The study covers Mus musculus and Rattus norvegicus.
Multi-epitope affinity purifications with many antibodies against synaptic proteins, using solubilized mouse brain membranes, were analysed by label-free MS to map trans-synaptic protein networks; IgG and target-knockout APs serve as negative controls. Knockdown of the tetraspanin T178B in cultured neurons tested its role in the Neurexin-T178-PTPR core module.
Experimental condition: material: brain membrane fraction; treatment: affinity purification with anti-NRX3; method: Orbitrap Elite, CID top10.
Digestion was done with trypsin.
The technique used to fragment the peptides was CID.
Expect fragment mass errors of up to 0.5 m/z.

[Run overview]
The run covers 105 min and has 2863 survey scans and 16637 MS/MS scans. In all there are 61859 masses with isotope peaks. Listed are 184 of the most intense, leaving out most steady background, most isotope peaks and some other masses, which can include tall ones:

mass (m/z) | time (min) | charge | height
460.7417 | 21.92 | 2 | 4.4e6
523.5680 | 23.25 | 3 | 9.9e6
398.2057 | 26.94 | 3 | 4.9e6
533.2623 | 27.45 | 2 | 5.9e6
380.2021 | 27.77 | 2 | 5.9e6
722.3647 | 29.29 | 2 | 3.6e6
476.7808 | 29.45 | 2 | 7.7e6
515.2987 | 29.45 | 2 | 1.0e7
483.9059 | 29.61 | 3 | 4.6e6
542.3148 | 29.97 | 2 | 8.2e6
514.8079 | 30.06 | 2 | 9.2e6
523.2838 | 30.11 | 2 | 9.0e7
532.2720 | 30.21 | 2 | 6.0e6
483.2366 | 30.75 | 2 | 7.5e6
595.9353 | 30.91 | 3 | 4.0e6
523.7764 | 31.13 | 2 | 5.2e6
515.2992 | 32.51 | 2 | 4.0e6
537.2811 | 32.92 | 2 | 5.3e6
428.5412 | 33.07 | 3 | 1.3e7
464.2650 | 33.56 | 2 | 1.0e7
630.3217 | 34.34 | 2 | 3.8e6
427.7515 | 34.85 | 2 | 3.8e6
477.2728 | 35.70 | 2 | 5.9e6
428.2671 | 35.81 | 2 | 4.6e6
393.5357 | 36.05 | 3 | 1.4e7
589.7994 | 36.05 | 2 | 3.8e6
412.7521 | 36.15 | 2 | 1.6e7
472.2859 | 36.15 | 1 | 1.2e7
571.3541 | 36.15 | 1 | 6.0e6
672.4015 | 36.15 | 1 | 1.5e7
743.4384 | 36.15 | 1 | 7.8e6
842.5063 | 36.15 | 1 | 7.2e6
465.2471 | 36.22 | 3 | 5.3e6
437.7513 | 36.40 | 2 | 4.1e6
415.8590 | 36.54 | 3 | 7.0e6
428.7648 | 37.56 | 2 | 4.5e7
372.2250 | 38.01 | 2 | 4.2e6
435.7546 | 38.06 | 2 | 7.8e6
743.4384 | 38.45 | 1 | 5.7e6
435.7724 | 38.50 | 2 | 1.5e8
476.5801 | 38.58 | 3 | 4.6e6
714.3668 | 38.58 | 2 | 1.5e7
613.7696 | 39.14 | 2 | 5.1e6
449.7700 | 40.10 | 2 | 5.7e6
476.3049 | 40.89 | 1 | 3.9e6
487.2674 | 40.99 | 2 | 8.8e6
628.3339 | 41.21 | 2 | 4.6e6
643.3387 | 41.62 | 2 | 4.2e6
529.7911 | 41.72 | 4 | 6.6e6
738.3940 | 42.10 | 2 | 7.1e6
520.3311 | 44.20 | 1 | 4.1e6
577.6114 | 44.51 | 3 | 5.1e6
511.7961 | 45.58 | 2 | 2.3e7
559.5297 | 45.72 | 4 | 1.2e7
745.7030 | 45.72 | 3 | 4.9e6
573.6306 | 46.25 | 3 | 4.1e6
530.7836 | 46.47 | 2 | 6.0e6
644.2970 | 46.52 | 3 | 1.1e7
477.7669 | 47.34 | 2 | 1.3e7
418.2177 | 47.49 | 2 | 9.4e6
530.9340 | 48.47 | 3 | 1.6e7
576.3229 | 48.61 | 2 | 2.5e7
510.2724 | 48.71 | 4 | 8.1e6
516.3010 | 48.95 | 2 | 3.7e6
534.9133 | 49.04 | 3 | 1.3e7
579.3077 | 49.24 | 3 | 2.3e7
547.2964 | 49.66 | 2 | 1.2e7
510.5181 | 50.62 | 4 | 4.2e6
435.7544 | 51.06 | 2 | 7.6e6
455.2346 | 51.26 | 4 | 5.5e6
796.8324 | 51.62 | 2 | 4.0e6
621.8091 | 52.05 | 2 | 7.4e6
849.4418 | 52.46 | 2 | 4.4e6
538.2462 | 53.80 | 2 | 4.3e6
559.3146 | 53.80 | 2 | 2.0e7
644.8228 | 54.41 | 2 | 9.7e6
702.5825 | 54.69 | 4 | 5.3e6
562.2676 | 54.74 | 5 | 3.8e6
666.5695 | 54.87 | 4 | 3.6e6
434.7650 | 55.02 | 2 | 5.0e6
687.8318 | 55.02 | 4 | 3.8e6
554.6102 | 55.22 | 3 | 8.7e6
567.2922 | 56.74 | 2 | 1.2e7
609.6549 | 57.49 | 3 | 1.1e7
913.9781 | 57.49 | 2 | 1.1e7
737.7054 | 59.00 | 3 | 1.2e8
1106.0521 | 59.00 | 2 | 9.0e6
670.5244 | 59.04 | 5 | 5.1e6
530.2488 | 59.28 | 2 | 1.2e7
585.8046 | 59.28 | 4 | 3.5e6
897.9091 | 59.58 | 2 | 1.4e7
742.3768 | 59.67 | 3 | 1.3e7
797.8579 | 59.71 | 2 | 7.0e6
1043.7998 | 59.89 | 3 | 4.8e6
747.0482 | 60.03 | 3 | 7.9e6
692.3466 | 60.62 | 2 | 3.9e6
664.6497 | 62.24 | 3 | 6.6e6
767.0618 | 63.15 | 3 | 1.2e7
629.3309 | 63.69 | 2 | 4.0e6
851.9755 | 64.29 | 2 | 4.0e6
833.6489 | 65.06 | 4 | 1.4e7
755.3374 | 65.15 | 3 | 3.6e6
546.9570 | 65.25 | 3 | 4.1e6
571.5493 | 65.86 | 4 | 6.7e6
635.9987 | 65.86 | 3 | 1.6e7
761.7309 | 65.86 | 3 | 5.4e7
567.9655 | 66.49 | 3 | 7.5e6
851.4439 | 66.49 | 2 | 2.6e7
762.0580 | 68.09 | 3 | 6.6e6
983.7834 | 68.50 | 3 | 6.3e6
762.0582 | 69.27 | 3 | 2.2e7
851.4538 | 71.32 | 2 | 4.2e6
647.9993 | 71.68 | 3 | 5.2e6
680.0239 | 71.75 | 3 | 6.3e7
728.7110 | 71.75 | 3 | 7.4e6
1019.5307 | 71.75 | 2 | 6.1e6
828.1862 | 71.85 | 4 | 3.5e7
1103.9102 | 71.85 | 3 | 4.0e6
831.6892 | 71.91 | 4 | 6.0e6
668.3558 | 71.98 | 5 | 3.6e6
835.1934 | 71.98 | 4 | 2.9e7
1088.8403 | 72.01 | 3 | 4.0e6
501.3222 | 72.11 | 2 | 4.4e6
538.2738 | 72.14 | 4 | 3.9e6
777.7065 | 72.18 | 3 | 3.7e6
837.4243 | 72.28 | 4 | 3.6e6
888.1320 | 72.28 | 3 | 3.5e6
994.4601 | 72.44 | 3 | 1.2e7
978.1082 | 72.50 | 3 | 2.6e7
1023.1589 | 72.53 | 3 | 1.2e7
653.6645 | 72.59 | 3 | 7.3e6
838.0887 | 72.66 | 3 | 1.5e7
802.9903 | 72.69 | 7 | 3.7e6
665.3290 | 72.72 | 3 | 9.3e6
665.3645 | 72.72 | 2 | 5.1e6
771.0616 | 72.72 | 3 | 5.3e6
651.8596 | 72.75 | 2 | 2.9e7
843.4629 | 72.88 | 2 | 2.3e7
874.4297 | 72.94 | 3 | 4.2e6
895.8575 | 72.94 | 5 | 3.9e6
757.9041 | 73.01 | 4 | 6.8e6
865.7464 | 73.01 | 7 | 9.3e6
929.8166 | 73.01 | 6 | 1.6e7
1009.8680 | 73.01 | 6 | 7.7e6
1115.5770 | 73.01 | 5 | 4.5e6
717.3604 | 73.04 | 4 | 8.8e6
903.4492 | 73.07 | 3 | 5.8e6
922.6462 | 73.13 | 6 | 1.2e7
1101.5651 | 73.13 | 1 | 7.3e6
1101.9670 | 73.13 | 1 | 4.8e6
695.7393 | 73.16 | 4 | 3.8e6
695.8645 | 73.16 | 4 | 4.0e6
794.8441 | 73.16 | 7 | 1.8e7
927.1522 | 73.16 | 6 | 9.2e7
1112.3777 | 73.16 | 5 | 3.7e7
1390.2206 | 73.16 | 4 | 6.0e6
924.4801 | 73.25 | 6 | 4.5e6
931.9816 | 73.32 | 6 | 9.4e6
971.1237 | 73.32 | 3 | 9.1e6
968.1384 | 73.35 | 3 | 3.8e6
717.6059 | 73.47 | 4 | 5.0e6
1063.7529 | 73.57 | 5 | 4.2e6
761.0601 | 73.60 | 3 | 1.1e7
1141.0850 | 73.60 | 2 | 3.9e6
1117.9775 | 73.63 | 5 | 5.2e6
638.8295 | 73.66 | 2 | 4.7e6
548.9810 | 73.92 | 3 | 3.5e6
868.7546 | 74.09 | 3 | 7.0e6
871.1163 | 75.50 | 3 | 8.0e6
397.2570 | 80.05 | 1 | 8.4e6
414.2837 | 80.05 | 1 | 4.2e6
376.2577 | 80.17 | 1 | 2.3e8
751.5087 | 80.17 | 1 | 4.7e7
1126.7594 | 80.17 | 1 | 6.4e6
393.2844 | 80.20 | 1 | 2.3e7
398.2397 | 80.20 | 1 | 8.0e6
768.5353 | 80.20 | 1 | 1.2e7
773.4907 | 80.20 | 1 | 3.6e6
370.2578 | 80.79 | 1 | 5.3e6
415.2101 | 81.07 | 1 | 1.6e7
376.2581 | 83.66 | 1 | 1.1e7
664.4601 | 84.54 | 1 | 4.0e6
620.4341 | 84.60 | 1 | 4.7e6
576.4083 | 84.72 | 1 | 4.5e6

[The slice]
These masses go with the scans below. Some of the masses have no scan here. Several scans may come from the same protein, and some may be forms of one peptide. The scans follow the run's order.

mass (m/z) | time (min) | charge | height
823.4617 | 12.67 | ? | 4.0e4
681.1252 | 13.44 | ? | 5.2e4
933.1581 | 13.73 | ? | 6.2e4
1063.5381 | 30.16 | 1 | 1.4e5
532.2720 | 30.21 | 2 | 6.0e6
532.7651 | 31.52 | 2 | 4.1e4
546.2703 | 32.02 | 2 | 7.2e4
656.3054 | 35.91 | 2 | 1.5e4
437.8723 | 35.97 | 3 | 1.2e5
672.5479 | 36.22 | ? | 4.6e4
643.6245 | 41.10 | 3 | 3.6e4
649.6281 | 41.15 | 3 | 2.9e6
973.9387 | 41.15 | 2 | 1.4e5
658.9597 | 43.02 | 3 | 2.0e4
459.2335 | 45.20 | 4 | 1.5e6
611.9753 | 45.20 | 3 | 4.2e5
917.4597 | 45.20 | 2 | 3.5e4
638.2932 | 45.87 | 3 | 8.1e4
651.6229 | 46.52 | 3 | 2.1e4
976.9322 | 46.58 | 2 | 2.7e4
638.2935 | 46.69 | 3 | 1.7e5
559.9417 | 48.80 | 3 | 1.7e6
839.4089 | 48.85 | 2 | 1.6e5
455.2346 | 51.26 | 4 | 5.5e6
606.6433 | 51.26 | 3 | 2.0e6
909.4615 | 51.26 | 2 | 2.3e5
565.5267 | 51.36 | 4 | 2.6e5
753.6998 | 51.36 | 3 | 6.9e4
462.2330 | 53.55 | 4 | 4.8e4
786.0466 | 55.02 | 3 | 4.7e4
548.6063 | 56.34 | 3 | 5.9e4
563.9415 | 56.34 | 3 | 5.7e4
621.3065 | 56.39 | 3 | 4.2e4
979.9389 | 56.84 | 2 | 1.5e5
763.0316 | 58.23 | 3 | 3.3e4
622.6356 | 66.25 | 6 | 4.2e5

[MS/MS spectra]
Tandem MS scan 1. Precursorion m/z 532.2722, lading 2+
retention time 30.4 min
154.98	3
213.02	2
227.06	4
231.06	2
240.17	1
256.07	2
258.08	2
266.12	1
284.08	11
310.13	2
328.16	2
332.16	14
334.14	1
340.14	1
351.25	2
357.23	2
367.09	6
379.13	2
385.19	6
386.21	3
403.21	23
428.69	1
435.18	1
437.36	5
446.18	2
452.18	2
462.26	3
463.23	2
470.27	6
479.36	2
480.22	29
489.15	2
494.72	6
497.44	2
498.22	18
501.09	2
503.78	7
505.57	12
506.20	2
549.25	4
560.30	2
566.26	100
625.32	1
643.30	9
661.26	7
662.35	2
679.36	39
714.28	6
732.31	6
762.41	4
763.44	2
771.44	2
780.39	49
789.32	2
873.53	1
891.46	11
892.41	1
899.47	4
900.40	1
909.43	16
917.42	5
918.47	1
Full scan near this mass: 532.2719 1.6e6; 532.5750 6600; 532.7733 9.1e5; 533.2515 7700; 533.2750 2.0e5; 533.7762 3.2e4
Explained peaks:
332.16  y3
403.21  y4
566.26  y5
679.36  y6
780.39  y7
909.43  y8
503.78  y9^2+
154.98  b2
284.08  b3
498.22  b5
661.26  b6
732.31  b7
917.42  b9
549.25  y5-NH3
762.41  y7-H2O
891.46  y8-H2O
367.09  b4-H2O
480.22  b5-H2O
643.30  b6-H2O
714.28  b7-H2O
899.47  b9-H2O
470.27  a5
918.47  b9 isotope
Top candidate: GPETLYAGQK, 99%

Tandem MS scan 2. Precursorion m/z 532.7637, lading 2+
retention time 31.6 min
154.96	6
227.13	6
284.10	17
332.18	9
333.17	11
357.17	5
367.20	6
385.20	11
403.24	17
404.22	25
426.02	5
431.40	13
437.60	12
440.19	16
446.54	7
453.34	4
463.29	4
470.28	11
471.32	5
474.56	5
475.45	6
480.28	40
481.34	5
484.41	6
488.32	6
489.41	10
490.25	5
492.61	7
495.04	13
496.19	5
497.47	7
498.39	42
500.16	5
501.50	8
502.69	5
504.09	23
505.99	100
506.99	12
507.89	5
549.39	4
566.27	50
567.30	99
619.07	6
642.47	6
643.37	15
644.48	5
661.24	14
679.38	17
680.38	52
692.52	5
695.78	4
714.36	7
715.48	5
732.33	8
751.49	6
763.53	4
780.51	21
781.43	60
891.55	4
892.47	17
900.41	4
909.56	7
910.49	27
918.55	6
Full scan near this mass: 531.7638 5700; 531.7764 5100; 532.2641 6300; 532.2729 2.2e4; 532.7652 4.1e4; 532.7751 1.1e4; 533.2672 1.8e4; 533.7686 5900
Compared with scan 1, the neutral mass is about 0.98 Da heavier. Shared peaks include scan 1's b2, b3, b5, b6 and b7.
Explained peaks:
333.17  y3
404.22  y4
567.30  y5
680.38  y6
781.43  y7
910.49  y8
154.96  b2
284.10  b3
385.20  b4
498.39  b5
661.24  b6
732.33  b7
918.55  b9
892.47  y8-H2O
367.20  b4-H2O
480.28  b5-H2O
643.37  b6-H2O
714.36  b7-H2O
900.41  b9-H2O
357.17  a4
470.28  a5
481.34  b5-H2O isotope
644.48  b6-H2O isotope
Top candidate: GPETLYAGQ[Deamidated]K, 98%

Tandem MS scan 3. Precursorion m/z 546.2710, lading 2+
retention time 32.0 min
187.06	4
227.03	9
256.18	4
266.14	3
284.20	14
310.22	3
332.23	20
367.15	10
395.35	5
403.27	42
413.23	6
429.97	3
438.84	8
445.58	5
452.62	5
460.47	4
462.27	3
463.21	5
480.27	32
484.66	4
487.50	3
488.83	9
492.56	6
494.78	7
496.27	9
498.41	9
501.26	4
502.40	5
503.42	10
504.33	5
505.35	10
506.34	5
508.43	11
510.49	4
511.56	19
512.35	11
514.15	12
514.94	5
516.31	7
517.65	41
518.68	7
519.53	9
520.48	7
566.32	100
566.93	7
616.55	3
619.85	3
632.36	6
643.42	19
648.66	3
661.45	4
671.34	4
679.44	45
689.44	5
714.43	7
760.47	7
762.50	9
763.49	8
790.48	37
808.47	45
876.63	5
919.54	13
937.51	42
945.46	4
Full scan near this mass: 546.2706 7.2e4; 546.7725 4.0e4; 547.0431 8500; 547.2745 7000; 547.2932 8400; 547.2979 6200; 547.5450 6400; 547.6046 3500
Against scan 1, this peptide measures about 28.00 Da heavier. The peaks in common include scan 1's b3, y3, y4, y5 and y6. Shifted by that mass: that scan's b6 to 689.44, b7 to 760.47, b9 to 945.46, y7 to 808.47, y8 to 937.51.
Explained peaks:
332.23  y3
403.27  y4
566.32  y5
679.44  y6
808.47  y7
937.51  y8
517.65  y9^2+
284.20  b3
413.23  b4
689.44  b6
760.47  b7
945.46  b9
919.54  y8-H2O
266.14  b3-H2O
671.34  b6-H2O
256.18  a3
Top candidate: GPET[Formyl]LYAGQK, 90%

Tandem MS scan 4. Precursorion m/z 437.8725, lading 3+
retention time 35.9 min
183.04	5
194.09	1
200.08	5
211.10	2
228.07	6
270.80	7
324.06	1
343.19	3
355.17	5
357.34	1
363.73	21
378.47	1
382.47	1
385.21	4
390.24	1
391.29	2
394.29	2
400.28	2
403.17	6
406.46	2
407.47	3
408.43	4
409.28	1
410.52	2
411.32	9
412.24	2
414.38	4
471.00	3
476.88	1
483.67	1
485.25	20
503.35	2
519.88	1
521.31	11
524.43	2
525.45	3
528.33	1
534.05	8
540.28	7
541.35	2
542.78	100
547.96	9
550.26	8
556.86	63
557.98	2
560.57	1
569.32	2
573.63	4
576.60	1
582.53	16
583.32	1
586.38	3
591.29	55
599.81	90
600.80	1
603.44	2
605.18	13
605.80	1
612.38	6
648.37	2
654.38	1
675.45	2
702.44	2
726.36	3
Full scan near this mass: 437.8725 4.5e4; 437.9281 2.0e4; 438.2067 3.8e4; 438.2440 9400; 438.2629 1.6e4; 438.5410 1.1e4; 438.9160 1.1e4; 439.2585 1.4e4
Explained peaks:
403.17  y3
540.28  y4
726.36  y5
363.73  y5^2+
485.25  y7^2+
542.78  y8^2+
599.81  y9^2+
228.07  b2
343.19  b3
586.38  b5
385.21  y3-H2O
211.10  b2-NH3
200.08  a2
534.05  y8-H2O^2+ or y8-NH3^2+
541.35  y4 isotope
Top candidate: LNDNEWHT[Formyl]VR, 90%

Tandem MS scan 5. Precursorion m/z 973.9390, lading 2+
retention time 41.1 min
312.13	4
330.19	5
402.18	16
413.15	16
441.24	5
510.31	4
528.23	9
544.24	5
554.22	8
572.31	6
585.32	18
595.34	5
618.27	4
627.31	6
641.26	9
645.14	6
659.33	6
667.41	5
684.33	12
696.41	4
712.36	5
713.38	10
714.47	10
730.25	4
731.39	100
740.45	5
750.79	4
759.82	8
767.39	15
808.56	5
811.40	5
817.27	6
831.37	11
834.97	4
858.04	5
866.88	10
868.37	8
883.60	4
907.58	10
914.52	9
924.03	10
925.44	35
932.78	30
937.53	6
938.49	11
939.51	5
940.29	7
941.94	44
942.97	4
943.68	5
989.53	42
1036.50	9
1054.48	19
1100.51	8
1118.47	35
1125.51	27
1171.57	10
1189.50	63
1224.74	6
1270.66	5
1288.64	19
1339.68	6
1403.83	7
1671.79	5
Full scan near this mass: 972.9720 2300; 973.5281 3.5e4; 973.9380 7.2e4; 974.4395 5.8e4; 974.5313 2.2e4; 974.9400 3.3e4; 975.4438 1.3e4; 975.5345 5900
Explained peaks:
413.15  y3
528.23  y4
585.32  y5
684.33  y6
831.37  y7
989.53  y9
1118.47  y10
1189.50  y11
595.34  y11^2+
1288.64  y12
759.82  y14^2+
817.27  y15^2+
866.88  y16^2+
544.24  b5
659.33  b6
1671.79  b16
510.31  y4-H2O
667.41  y6-NH3
1100.51  y10-H2O
1171.57  y11-H2O
1270.66  y12-H2O
750.79  y14-H2O^2+
641.26  b6-H2O
740.45  b7-H2O
811.40  b8-H2O
940.29  b9-H2O
Top candidate: LTVDDDVAEGTM[Oxidation]VGDHTR, 99%

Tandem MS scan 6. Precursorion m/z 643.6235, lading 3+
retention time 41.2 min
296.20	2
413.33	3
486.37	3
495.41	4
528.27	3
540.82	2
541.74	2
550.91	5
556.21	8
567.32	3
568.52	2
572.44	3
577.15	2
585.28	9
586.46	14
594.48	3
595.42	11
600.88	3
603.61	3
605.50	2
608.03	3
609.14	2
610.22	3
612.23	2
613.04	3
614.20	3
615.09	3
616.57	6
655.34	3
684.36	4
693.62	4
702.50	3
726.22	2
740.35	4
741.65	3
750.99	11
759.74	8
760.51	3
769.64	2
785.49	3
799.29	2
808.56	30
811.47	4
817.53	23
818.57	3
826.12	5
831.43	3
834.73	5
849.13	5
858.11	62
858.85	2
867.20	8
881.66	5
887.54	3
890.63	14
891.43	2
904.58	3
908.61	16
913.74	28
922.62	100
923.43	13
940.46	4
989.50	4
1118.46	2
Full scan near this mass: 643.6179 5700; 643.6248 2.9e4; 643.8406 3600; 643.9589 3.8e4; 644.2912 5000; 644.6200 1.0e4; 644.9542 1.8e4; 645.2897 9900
Explained peaks: no ion series assigned
Top candidate: not identified

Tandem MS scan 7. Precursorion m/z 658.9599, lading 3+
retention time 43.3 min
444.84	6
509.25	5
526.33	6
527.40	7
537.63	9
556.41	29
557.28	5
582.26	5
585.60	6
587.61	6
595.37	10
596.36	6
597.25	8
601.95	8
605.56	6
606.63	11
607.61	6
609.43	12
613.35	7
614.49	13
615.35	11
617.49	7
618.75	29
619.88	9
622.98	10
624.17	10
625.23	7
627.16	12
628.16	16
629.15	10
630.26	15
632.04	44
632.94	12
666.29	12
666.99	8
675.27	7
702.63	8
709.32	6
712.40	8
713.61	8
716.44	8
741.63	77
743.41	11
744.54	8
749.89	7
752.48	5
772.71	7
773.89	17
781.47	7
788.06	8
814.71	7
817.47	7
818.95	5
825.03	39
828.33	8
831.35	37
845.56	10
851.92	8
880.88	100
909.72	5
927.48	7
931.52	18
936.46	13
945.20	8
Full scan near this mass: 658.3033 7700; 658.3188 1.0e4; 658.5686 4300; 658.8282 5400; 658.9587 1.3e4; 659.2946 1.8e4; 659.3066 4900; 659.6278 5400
Compared with scan 5, the neutral mass is about 27.99 Da heavier. Shifted by that mass, divided by the ion's charge: scan 5's y4 to 556.41, y5 to 613.35, y6 to 712.40, y11^2+ to 609.43, y14^2+ to 773.89.
Explained peaks:
556.41  y4
613.35  y5
712.40  y6
509.25  y9^2+
609.43  y11^2+
716.44  y13^2+
773.89  y14^2+
831.35  y15^2+
880.88  y16^2+
931.52  y17^2+
632.04  b12^2+
526.33  b5-H2O
557.28  y4 isotope
Top candidate: LTVDDDVAEGTM[Oxidation]VGDHT[Formyl]R, 85% or another sequence or form, 15%

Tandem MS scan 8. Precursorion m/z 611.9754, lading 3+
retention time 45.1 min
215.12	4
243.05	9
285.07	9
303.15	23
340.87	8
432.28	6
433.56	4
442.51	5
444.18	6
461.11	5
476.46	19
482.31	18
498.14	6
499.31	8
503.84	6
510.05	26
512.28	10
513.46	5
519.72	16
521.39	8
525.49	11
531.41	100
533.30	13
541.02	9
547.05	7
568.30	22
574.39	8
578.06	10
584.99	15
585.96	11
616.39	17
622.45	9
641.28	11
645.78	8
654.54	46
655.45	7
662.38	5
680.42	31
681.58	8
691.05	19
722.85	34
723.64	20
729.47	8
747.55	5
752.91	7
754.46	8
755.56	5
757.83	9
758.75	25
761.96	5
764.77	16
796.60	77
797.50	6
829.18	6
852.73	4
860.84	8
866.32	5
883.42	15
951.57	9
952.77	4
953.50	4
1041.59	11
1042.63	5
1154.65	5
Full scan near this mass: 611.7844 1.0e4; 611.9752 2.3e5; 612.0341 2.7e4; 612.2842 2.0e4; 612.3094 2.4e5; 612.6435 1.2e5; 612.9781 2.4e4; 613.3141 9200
Explained peaks:
303.15  y2
432.28  y3
533.30  y4
680.42  y5
340.87  y5^2+
951.57  y8
476.46  y8^2+
541.02  y9^2+
654.54  y11^2+
722.85  y12^2+
482.31  y12^3+
796.60  y13^2+
531.41  y13^3+
860.84  y14^2+
574.39  y14^3+
243.05  b2
641.28  b5
754.46  b6
883.42  b7
442.51  b7^2+
1041.59  b9
521.39  b9^2+
1154.65  b10
578.06  b10^2+
662.38  y5-H2O
512.28  b9-H2O^2+
215.12  a2
499.31  a4
757.83  b13-NH3^2+ or b13-H2O^2+
681.58  y5 isotope
755.56  b6 isotope
1042.63  b9 isotope
Top candidate: LEFHNIETGIM[Oxidation]TEKR, 99%

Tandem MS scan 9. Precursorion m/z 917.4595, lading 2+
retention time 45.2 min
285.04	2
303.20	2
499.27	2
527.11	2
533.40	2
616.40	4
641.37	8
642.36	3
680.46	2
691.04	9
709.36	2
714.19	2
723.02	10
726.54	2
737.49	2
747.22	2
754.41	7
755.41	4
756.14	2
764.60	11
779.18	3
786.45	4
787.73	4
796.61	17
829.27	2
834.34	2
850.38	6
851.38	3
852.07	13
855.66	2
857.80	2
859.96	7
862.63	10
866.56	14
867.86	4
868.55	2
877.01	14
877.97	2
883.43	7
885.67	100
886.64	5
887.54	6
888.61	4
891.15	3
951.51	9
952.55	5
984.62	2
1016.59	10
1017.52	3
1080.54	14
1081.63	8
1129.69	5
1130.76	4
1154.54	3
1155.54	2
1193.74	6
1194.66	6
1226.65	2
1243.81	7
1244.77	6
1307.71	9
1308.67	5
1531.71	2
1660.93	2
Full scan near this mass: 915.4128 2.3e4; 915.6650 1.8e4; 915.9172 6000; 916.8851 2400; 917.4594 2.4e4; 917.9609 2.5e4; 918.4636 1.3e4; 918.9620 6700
Same neutral mass as scan 8, in a different charge state and at about the same time. Shared peaks include scan 8's b7, b10, y2, y4, y5, y8, y12^2+ and y13^2+.
Explained peaks:
303.20  y2
533.40  y4
680.46  y5
850.38  y7
951.51  y8
1080.54  y9
1193.74  y10
1307.71  y11
723.02  y12^2+
796.61  y13^2+
641.37  b5
754.41  b6
883.43  b7
984.62  b8
1154.54  b10
1531.71  b13
852.07  y14-H2O^2+
866.56  b7-NH3
499.27  a4
642.36  b5 isotope
755.41  b6 isotope
851.38  y7 isotope
952.55  y8 isotope
1081.63  y9 isotope
1155.54  b10 isotope
1308.67  y11 isotope
Top candidate: LEFHNIETGIM[Oxidation]TEKR, 99%

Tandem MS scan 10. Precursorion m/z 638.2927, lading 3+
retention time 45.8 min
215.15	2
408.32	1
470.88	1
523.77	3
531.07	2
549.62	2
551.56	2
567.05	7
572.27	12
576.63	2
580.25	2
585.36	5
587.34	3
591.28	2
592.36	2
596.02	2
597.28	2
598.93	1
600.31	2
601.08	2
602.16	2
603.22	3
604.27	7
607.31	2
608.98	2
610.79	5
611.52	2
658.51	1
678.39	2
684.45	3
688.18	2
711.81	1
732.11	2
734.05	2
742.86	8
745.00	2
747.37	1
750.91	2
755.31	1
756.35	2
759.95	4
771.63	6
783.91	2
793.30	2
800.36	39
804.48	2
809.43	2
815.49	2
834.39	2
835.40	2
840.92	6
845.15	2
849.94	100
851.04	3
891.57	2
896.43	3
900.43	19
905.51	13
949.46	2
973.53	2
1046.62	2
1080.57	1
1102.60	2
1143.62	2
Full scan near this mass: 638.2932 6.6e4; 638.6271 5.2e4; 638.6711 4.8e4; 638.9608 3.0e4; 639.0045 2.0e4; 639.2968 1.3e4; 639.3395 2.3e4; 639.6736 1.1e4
Explained peaks:
585.36  y5
587.34  y11^2+
742.86  y14^2+
800.36  y15^2+
849.94  y16^2+
900.43  y17^2+
840.92  y16-H2O^2+
Top candidate: LTVDD[Dehydrated]DVAEGTMVGDHTR, 40% or LTVDDD[Dehydrated]VAEGTMVGDHTR, 40% or another sequence or form, 20%

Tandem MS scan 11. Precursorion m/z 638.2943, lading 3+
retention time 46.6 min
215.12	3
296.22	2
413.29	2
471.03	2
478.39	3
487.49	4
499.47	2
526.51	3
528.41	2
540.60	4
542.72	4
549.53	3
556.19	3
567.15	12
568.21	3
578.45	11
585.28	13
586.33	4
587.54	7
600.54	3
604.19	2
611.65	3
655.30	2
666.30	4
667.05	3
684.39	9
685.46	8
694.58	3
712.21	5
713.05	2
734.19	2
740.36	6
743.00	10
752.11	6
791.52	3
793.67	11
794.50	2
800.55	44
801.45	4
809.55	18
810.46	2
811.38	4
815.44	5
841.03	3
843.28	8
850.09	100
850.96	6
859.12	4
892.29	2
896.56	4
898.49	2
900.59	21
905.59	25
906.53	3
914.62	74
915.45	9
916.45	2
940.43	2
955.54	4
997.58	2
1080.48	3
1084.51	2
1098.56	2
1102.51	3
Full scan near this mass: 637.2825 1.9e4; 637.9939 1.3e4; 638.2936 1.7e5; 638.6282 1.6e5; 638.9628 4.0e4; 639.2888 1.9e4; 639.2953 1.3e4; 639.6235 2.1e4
Explained peaks: no ion series assigned
Top candidate: not identified

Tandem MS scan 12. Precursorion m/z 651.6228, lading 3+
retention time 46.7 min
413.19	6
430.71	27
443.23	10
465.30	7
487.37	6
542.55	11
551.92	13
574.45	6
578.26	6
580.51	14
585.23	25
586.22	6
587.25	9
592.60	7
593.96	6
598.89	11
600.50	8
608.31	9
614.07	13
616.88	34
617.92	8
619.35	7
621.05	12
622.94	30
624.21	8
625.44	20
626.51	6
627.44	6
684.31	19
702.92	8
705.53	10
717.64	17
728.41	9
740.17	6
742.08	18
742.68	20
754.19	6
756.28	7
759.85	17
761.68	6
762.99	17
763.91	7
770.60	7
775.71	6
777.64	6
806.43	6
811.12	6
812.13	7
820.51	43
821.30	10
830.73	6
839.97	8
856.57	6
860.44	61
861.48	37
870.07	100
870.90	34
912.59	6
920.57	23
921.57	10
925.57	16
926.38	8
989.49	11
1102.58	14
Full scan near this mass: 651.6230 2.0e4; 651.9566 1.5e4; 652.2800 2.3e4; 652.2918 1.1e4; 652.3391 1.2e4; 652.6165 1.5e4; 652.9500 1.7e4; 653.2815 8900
Relative to scan 5, the neutral mass is about 5.98 Da heavier. Recurring here: that scan's y3, y5 and y6. Moved by the same mass, divided by the ion's charge: scan 5's y14^2+ to 762.99, y15^2+ to 820.51, y16^2+ to 870.07.
Explained peaks:
413.19  y3
585.23  y5
684.31  y6
487.37  y9^2+
1102.58  y10
551.92  y10^2+
587.25  y11^2+
705.53  y13^2+
762.99  y14^2+
820.51  y15^2+
870.07  y16^2+
580.51  y16^3+
920.57  y17^2+
614.07  y17^3+
586.22  y5 isotope
Top candidate: LTVDDDVAEGTMVGDHTR + a sodium ion in place of a proton (+21.982 Da) (site open), 90%

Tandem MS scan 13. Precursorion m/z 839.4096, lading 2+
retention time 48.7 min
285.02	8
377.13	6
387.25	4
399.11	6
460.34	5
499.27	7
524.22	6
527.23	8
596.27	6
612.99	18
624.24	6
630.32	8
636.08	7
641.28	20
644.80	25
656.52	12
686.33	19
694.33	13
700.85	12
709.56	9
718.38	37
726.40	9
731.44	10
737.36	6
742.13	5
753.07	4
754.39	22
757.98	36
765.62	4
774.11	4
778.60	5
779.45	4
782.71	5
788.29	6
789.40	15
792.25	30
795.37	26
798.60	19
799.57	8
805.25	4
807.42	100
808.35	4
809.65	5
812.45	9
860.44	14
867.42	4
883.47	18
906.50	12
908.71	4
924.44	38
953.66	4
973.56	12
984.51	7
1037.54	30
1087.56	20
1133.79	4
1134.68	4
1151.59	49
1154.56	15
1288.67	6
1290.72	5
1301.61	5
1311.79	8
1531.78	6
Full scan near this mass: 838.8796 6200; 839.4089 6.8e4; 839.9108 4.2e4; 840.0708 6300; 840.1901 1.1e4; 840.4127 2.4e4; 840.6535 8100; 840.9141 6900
Compared with scan 8, the neutral mass is about 156.10 Da lighter. Shared peaks include that scan's b5, b6, b7 and b10. Moved by the same mass, divided by the ion's charge: scan 8's y4 to 377.13 (y3 here), y5 to 524.22 (y4 here), y8 to 795.37 (y7 here), y12^2+ to 644.80 (y11^2+ here), y13^2+ to 718.38 (y12^2+ here).
Explained peaks:
377.13  y3
524.22  y4
694.33  y6
795.37  y7
924.44  y8
1037.54  y9
1151.59  y10
1288.67  y11
644.80  y11^2+
718.38  y12^2+
527.23  b4
641.28  b5
754.39  b6
883.47  b7
984.51  b8
1154.56  b10
1301.61  b11
1531.78  b13
906.50  y8-H2O
709.56  y12-H2O^2+
624.24  b5-NH3
737.36  b6-NH3
499.27  a4
726.40  a6
Top candidate: LEFHNIETGIM[Oxidation]TEK, 99%

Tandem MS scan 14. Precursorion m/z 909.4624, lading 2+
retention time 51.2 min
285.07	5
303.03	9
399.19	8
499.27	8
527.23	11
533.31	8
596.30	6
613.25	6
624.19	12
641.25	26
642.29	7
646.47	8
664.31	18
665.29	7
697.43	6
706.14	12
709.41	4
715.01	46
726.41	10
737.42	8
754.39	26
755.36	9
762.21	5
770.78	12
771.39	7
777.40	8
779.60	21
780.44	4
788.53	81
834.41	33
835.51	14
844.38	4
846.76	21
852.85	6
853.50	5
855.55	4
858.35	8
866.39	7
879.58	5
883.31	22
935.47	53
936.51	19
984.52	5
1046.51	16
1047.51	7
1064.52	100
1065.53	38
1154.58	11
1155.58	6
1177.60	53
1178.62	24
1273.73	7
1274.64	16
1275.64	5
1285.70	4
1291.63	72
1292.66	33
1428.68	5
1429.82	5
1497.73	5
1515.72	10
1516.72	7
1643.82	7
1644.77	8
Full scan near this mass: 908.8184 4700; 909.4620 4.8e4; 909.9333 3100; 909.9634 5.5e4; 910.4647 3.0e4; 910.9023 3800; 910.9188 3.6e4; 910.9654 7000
Against scan 8, the neutral mass is about 15.99 Da lighter. Recurring here: that scan's b5, b6, b7, b10, y2 and y4. Shifted by that mass, divided by the ion's charge: scan 8's y5 to 664.31, y8 to 935.47, y12^2+ to 715.01, y13^2+ to 788.53, y14^2+ to 852.85.
Explained peaks:
303.03  y2
533.31  y4
664.31  y5
777.40  y6
834.41  y7
935.47  y8
1064.52  y9
1177.60  y10
1291.63  y11
1428.68  y12
715.01  y12^2+
788.53  y13^2+
852.85  y14^2+
527.23  b4
641.25  b5
754.39  b6
883.31  b7
984.52  b8
1154.58  b10
1285.70  b11
1515.72  b13
1643.82  b14
1046.51  y9-H2O
1273.73  y11-H2O
1274.64  y11-NH3
779.60  y13-H2O^2+
624.19  b5-NH3
737.42  b6-NH3
866.39  b7-NH3
1497.73  b13-H2O
499.27  a4
613.25  a5
726.41  a6
642.29  b5 isotope
665.29  y5 isotope
755.36  b6 isotope
835.51  y7 isotope
936.51  y8 isotope
1065.53  y9 isotope
1155.58  b10 isotope
1178.62  y10 isotope
1275.64  y11-NH3 isotope
1292.66  y11 isotope
1429.82  y12 isotope
1516.72  b13 isotope
1644.77  b14 isotope
Top candidate: LEFHNIETGIMTEKR, 99%

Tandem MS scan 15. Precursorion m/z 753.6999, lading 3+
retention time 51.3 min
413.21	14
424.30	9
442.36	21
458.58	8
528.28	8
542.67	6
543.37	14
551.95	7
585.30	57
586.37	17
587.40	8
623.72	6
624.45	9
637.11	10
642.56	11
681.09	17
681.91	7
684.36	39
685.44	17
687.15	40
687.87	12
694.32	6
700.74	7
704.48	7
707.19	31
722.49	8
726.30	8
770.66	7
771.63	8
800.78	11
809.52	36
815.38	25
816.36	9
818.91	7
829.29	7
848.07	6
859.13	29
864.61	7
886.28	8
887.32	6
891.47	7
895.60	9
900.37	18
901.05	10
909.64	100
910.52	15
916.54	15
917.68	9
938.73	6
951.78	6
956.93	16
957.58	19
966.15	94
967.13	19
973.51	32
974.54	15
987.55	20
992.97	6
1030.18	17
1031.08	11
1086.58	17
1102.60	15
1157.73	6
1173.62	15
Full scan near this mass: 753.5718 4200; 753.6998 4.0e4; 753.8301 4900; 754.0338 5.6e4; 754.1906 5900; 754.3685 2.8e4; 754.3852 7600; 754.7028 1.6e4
Against scan 12, this peptide measures about 306.23 Da heavier. Recurring here: scan 12's y3, y5, y6, y10 and y10^2+. Moved by the same mass, divided by the ion's charge: that scan's y13^2+ to 859.13 (y16^2+ here).
Explained peaks:
413.21  y3
528.28  y4
585.30  y5
684.36  y6
815.38  y7
916.54  y8
973.51  y9
1102.60  y10
551.95  y10^2+
1173.62  y11
637.11  y12^2+
694.32  y13^2+
809.52  y15^2+
859.13  y16^2+
909.64  y17^2+
966.15  y18^2+
1030.18  y19^2+
687.15  y19^3+
442.36  b4
543.37  b5
642.56  b6
987.55  b9
1157.73  b11
424.30  b4-H2O
624.45  b6-H2O
1086.58  b10 or y20^2+
586.37  y5 isotope
685.44  y6 isotope
816.36  y7 isotope
917.68  y8 isotope
974.54  y9 isotope
Top candidate: SLKLTVDDDVAEGTMVGDHTR, 99%

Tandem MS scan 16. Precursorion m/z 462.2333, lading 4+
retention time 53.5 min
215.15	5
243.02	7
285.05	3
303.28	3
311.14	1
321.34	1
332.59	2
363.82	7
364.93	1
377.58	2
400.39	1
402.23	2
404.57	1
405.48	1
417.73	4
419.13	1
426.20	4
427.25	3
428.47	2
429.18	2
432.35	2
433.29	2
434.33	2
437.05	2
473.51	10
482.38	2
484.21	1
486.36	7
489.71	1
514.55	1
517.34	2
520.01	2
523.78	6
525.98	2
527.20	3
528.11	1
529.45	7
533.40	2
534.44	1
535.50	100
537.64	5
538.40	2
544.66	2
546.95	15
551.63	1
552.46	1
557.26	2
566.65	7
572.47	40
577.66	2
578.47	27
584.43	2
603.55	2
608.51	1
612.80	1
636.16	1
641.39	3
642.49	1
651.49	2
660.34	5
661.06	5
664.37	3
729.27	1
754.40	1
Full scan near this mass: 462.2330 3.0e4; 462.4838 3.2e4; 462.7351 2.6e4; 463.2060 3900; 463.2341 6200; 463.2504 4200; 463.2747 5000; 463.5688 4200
Relative to scan 14, the neutral mass is about 27.99 Da heavier. Shared peaks include that scan's b4, b5, y2, y4 and y5.
Explained peaks:
303.28  y2
533.40  y4
664.37  y5
417.73  y7^2+
482.38  y8^2+
546.95  y9^2+
603.55  y10^2+
660.34  y11^2+
578.47  y14^3+
243.02  b2
527.20  b4
641.39  b5
473.51  y8-H2O^2+
572.47  y14-H2O^3+
215.15  a2
535.50  b9^2+ or y13^3+
528.11  b4 isotope
642.49  b5 isotope
Top candidate: LEFHNIET[Formyl]GIMTEKR, 90%

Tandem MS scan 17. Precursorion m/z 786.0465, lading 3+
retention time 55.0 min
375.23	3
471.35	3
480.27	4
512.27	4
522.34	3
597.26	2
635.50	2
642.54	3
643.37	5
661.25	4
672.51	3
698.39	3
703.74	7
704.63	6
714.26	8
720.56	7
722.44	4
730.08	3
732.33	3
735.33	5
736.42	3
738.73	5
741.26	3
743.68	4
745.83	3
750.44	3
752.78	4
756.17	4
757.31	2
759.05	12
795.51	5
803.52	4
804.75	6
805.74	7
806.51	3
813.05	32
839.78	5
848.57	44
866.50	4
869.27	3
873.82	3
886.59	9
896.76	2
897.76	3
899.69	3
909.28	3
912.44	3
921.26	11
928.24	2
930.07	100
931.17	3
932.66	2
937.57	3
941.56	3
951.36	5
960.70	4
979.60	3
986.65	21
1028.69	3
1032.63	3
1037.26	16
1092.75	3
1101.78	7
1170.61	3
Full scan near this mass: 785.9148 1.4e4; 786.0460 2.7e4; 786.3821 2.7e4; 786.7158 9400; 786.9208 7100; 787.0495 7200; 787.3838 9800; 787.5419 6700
Explained peaks:
375.23  y3
512.27  y4
698.39  y5
941.56  y7
1170.61  y9
813.05  y13^2+
848.57  y14^2+
930.07  y15^2+
986.65  y16^2+
1037.26  y17^2+
661.25  b6
732.33  b7
480.27  b5-H2O
714.26  b7-H2O
921.26  y15-H2O^2+ or y15-NH3^2+
Top candidate: GPETLYAGQK[Formyl]LNDNEWHTVR, 85% or another sequence or form, 15%

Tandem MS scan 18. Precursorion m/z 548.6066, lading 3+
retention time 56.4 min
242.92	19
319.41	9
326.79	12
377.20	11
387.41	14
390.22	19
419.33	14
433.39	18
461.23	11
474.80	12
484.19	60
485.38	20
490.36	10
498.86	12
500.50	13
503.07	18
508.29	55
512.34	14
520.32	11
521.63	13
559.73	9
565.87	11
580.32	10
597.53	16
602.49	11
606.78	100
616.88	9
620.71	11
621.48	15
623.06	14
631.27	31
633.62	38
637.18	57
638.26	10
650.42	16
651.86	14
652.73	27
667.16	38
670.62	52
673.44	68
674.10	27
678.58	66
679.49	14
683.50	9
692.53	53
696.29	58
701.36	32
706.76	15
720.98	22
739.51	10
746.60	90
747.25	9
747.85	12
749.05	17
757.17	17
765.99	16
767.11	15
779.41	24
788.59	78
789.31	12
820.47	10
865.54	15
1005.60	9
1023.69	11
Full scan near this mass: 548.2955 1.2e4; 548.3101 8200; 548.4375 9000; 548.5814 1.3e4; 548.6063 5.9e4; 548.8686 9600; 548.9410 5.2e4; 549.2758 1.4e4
Explained peaks:
377.20  y3
508.29  y4
621.48  y5
678.58  y6
779.41  y7
390.22  y7^2+
637.18  y11^2+
765.99  y13^2+
865.54  b7
433.39  b7^2+
484.19  b8^2+
1023.69  b9
512.34  b9^2+
679.49  y6 isotope
Top candidate: LE[Dehydrated]FHNIETGIMTEK, 55% or LEFHNIE[Dehydrated]TGIMTEK, 15% or another sequence or form, 30%

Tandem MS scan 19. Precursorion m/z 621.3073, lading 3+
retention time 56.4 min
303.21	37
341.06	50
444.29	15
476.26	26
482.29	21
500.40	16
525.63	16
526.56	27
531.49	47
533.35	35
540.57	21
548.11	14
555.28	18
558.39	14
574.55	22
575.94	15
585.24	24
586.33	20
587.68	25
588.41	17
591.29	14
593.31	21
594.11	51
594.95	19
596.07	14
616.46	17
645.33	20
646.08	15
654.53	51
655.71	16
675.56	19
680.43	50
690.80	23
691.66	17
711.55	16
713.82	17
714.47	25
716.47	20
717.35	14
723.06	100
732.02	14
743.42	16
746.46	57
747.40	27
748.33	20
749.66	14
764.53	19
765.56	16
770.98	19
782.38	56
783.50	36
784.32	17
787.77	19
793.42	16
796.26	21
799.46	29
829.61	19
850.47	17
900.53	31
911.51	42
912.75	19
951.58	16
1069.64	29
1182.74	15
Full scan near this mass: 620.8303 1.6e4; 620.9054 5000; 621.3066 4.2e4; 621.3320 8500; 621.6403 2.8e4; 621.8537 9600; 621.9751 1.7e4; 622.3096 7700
Relative to scan 16, this peptide measures about 16.00 Da heavier. Shared peaks include that scan's y2 and y4. Moved by the same mass: that scan's y5 to 680.43.
Explained peaks:
303.21  y2
533.35  y4
680.43  y5
793.42  y6
850.47  y7
951.58  y8
476.26  y8^2+
654.53  y11^2+
723.06  y12^2+
531.49  y13^3+
555.28  b4
782.38  b6
911.51  b7
1069.64  b9
1182.74  b10
783.50  b6 isotope
Top candidate: [Formyl]-LEFHNIETGIM[Oxidation]TEKR, 85% or another sequence or form, 15%

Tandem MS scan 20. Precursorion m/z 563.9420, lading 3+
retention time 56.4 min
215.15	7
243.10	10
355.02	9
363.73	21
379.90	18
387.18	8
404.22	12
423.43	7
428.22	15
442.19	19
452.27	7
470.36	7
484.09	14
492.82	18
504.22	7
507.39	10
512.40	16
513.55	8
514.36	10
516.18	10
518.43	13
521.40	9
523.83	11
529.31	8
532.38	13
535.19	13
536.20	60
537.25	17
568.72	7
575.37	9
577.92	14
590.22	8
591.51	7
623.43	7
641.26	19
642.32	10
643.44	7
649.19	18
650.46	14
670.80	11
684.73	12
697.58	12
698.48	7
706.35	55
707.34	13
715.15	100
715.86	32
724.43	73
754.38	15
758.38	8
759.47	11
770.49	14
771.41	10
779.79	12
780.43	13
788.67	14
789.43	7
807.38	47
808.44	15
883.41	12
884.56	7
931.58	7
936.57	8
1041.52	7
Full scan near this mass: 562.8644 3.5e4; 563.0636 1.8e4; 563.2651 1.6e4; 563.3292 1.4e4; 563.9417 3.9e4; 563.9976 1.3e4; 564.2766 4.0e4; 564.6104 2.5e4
Relative to scan 16, the neutral mass is about 156.10 Da lighter. Recurring here: scan 16's b2 and b5. Moved by the same mass, divided by the ion's charge: scan 16's y8^2+ to 404.22 (y7^2+ here).
Explained peaks:
536.20  y4
649.19  y5
706.35  y6
807.38  y7
404.22  y7^2+
724.43  y12^2+
243.10  b2
641.26  b5
754.38  b6
883.41  b7
442.19  b7^2+
492.82  b8^2+
1041.52  b9
521.40  b9^2+
577.92  b10^2+
387.18  y3-H2O
512.40  b9-H2O^2+
568.72  b10-H2O^2+
215.15  a2
537.25  y4 isotope
642.32  b5 isotope
707.34  y6 isotope
808.44  y7 isotope
884.56  b7 isotope
Top candidate: LEFHNIETGIMT[Formyl]EK, 80% or LEFHNIETGIMTER, 5%

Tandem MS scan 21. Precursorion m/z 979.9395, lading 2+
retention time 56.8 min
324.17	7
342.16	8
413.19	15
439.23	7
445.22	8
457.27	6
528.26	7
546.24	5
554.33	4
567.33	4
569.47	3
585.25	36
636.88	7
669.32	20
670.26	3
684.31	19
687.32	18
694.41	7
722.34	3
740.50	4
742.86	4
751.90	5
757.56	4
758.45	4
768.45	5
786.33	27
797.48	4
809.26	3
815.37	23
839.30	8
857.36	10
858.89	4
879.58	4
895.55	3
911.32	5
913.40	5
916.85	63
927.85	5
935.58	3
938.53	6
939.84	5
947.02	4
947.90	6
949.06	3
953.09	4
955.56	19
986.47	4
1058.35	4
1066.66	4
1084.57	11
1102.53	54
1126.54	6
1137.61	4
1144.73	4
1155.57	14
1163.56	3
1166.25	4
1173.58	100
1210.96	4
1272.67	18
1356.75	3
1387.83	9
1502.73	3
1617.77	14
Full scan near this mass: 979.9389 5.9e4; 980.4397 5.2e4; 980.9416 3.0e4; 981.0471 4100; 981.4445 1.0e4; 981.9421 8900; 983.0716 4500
Compared with scan 12, the neutral mass is about 6.02 Da heavier. Shared peaks include that scan's y3, y5, y6 and y10.
Explained peaks:
413.19  y3
528.26  y4
585.25  y5
684.31  y6
815.37  y7
1102.53  y10
1173.58  y11
1272.67  y12
636.88  y12^2+
694.41  y13^2+
1502.73  y14
751.90  y14^2+
1617.77  y15
858.89  y16^2+
342.16  b3
457.27  b4
687.32  b6
786.33  b7
857.36  b8
986.47  b9
567.33  y5-H2O
955.56  y9-H2O
1084.57  y10-H2O
1155.57  y11-H2O
324.17  b3-H2O
439.23  b4-H2O
554.33  b5-H2O
669.32  b6-H2O
768.45  b7-H2O
839.30  b8-H2O
1126.54  b11-H2O
1356.75  b13-H2O
758.45  a7
Top candidate: LT[Formyl]VDDDVAEGTMVGDHTR, 60% or [Formyl]-LTVDDDVAEGTMVGDHTR, 25% or another sequence or form, 15%

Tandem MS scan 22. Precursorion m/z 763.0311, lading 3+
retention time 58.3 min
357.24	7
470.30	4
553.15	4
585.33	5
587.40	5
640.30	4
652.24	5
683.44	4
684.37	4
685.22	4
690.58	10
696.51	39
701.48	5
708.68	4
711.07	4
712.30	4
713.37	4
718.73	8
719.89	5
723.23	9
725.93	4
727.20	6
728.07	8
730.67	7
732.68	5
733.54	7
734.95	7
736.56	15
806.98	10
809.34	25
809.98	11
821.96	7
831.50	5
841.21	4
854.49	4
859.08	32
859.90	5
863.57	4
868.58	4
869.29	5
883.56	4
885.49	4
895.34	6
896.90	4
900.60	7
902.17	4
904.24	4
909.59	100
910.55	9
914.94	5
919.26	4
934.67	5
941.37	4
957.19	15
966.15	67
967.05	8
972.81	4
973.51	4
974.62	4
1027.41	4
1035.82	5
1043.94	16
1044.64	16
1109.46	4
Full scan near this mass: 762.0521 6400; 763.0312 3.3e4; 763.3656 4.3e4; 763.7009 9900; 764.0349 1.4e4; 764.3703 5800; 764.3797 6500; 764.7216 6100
Against scan 15, the neutral mass is about 27.99 Da heavier. Shared peaks include scan 15's y5, y6, y9, y15^2+, y16^2+, y17^2+ and y18^2+. Shifted by that mass, divided by the ion's charge: scan 15's b4 to 470.30, y19^2+ to 1043.94, y19^3+ to 696.51.
Explained peaks:
585.33  y5
684.37  y6
973.51  y9
587.40  y11^2+
809.34  y15^2+
859.08  y16^2+
909.59  y17^2+
966.15  y18^2+
1043.94  y19^2+
696.51  y19^3+
357.24  b3
470.30  b4
957.19  y18-H2O^2+
690.58  y19-H2O^3+
Top candidate: SLK[Formyl]LTVDDDVAEGTMVGDHTR, 75% or [Formyl]-SLKLTVDDDVAEGTMVGDHTR, 10% or another sequence or form, 15%

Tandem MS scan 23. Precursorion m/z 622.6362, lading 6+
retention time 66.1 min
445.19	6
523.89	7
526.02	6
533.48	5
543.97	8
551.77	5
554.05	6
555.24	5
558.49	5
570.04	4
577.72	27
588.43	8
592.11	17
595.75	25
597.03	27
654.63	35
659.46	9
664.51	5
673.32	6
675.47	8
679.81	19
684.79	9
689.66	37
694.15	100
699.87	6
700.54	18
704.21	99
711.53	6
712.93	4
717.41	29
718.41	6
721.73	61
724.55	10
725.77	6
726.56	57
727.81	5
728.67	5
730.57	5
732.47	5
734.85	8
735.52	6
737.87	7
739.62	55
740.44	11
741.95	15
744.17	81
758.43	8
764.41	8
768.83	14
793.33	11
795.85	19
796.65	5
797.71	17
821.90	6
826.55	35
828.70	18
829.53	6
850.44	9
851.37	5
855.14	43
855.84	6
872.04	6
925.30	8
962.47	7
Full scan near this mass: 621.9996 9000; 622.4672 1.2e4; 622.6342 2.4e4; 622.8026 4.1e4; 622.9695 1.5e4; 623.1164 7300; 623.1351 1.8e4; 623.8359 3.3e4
Explained peaks:
659.46  b6
758.43  b7
828.70  b16^2+ or y21^3+
Top candidate: LTVDDDVAEGTMVGDHTRLEFHNIETGIMTEKR via the M+1 peak, 55% or another sequence or form, 45%

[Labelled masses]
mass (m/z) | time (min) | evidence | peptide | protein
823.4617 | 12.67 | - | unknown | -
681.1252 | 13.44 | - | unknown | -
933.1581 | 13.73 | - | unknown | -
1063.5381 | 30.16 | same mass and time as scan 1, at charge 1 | GPETLYAGQK | Nrxn3
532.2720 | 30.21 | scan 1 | GPETLYAGQK | Nrxn3
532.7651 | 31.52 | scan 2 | GPETLYAGQ[Deamidated]K | Nrxn3
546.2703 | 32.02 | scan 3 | GPET[Formyl]LYAGQK | Nrxn3
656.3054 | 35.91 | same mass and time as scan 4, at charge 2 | LNDNEWHT[Formyl]VR | Nrxn3 (or a close relative)
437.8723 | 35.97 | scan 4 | LNDNEWHT[Formyl]VR | Nrxn3 (or a close relative)
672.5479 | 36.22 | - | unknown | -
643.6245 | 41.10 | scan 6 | unknown | -
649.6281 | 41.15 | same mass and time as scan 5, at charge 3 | LTVDDDVAEGTM[Oxidation]VGDHTR | Nrxn3
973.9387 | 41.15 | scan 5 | LTVDDDVAEGTM[Oxidation]VGDHTR | Nrxn3
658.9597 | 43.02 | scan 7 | LTVDDDVAEGTM[Oxidation]VGDHT[Formyl]R | Nrxn3
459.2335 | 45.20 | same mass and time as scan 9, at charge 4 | LEFHNIETGIM[Oxidation]TEKR | Nrxn3
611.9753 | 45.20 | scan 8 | LEFHNIETGIM[Oxidation]TEKR | Nrxn3
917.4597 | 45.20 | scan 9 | LEFHNIETGIM[Oxidation]TEKR | Nrxn3
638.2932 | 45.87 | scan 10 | LTVDD[Dehydrated]DVAEGTMVGDHTR (site uncertain) | Nrxn3
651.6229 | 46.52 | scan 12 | LTVDDDVAEGTMVGDHTR + a sodium ion in place of a proton (+21.982 Da) (site open) | Nrxn3
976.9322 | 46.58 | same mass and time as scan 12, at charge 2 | LTVDDDVAEGTMVGDHTR with a sodium ion in place of a proton (+21.982 Da); the site is not settled | Nrxn3
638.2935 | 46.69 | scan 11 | unknown | -
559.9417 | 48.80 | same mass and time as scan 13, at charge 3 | LEFHNIETGIM[Oxidation]TEK | Nrxn3
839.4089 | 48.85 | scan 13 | LEFHNIETGIM[Oxidation]TEK | Nrxn3
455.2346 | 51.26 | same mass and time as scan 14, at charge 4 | LEFHNIETGIMTEKR | Nrxn3
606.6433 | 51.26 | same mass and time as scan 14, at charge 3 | LEFHNIETGIMTEKR | Nrxn3
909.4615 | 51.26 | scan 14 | LEFHNIETGIMTEKR | Nrxn3
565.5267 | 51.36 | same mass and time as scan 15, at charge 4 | SLKLTVDDDVAEGTMVGDHTR | Nrxn3
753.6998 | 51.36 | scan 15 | SLKLTVDDDVAEGTMVGDHTR | Nrxn3
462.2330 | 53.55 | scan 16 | LEFHNIET[Formyl]GIMTEKR | Nrxn3
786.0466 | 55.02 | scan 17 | GPETLYAGQK[Formyl]LNDNEWHTVR | Nrxn3
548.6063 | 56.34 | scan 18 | LE[Dehydrated]FHNIETGIMTEK (uncertain) | Nrxn3, if the peptide is right
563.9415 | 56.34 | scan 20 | LEFHNIETGIMT[Formyl]EK (uncertain) | Nrxn3, if the peptide is right
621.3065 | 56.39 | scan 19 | [Formyl]-LEFHNIETGIM[Oxidation]TEKR | Nrxn3
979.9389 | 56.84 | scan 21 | LT[Formyl]VDDDVAEGTMVGDHTR (site uncertain) | Nrxn3
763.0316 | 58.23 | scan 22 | SLK[Formyl]LTVDDDVAEGTMVGDHTR (site uncertain) | Nrxn3
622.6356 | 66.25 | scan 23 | LTVDDDVAEGTMVGDHTRLEFHNIETGIMTEKR via the M+1 peak (uncertain) | Nrxn3, if the peptide is right

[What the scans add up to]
- Scans 1, 2, 3, 4, 5, 7, 8, 9, 10, 12, 13, 14, 15, 16, 17, 19, 21 and 22: 7 peptides of Neurexin-3 (Nrxn3, Q6P9K9). These scans cover residues 761-780 and 787-822 of its 1571 residues. 1 of the peptides could also come from a close relative. Scans 18, 20 and 23 may belong here too.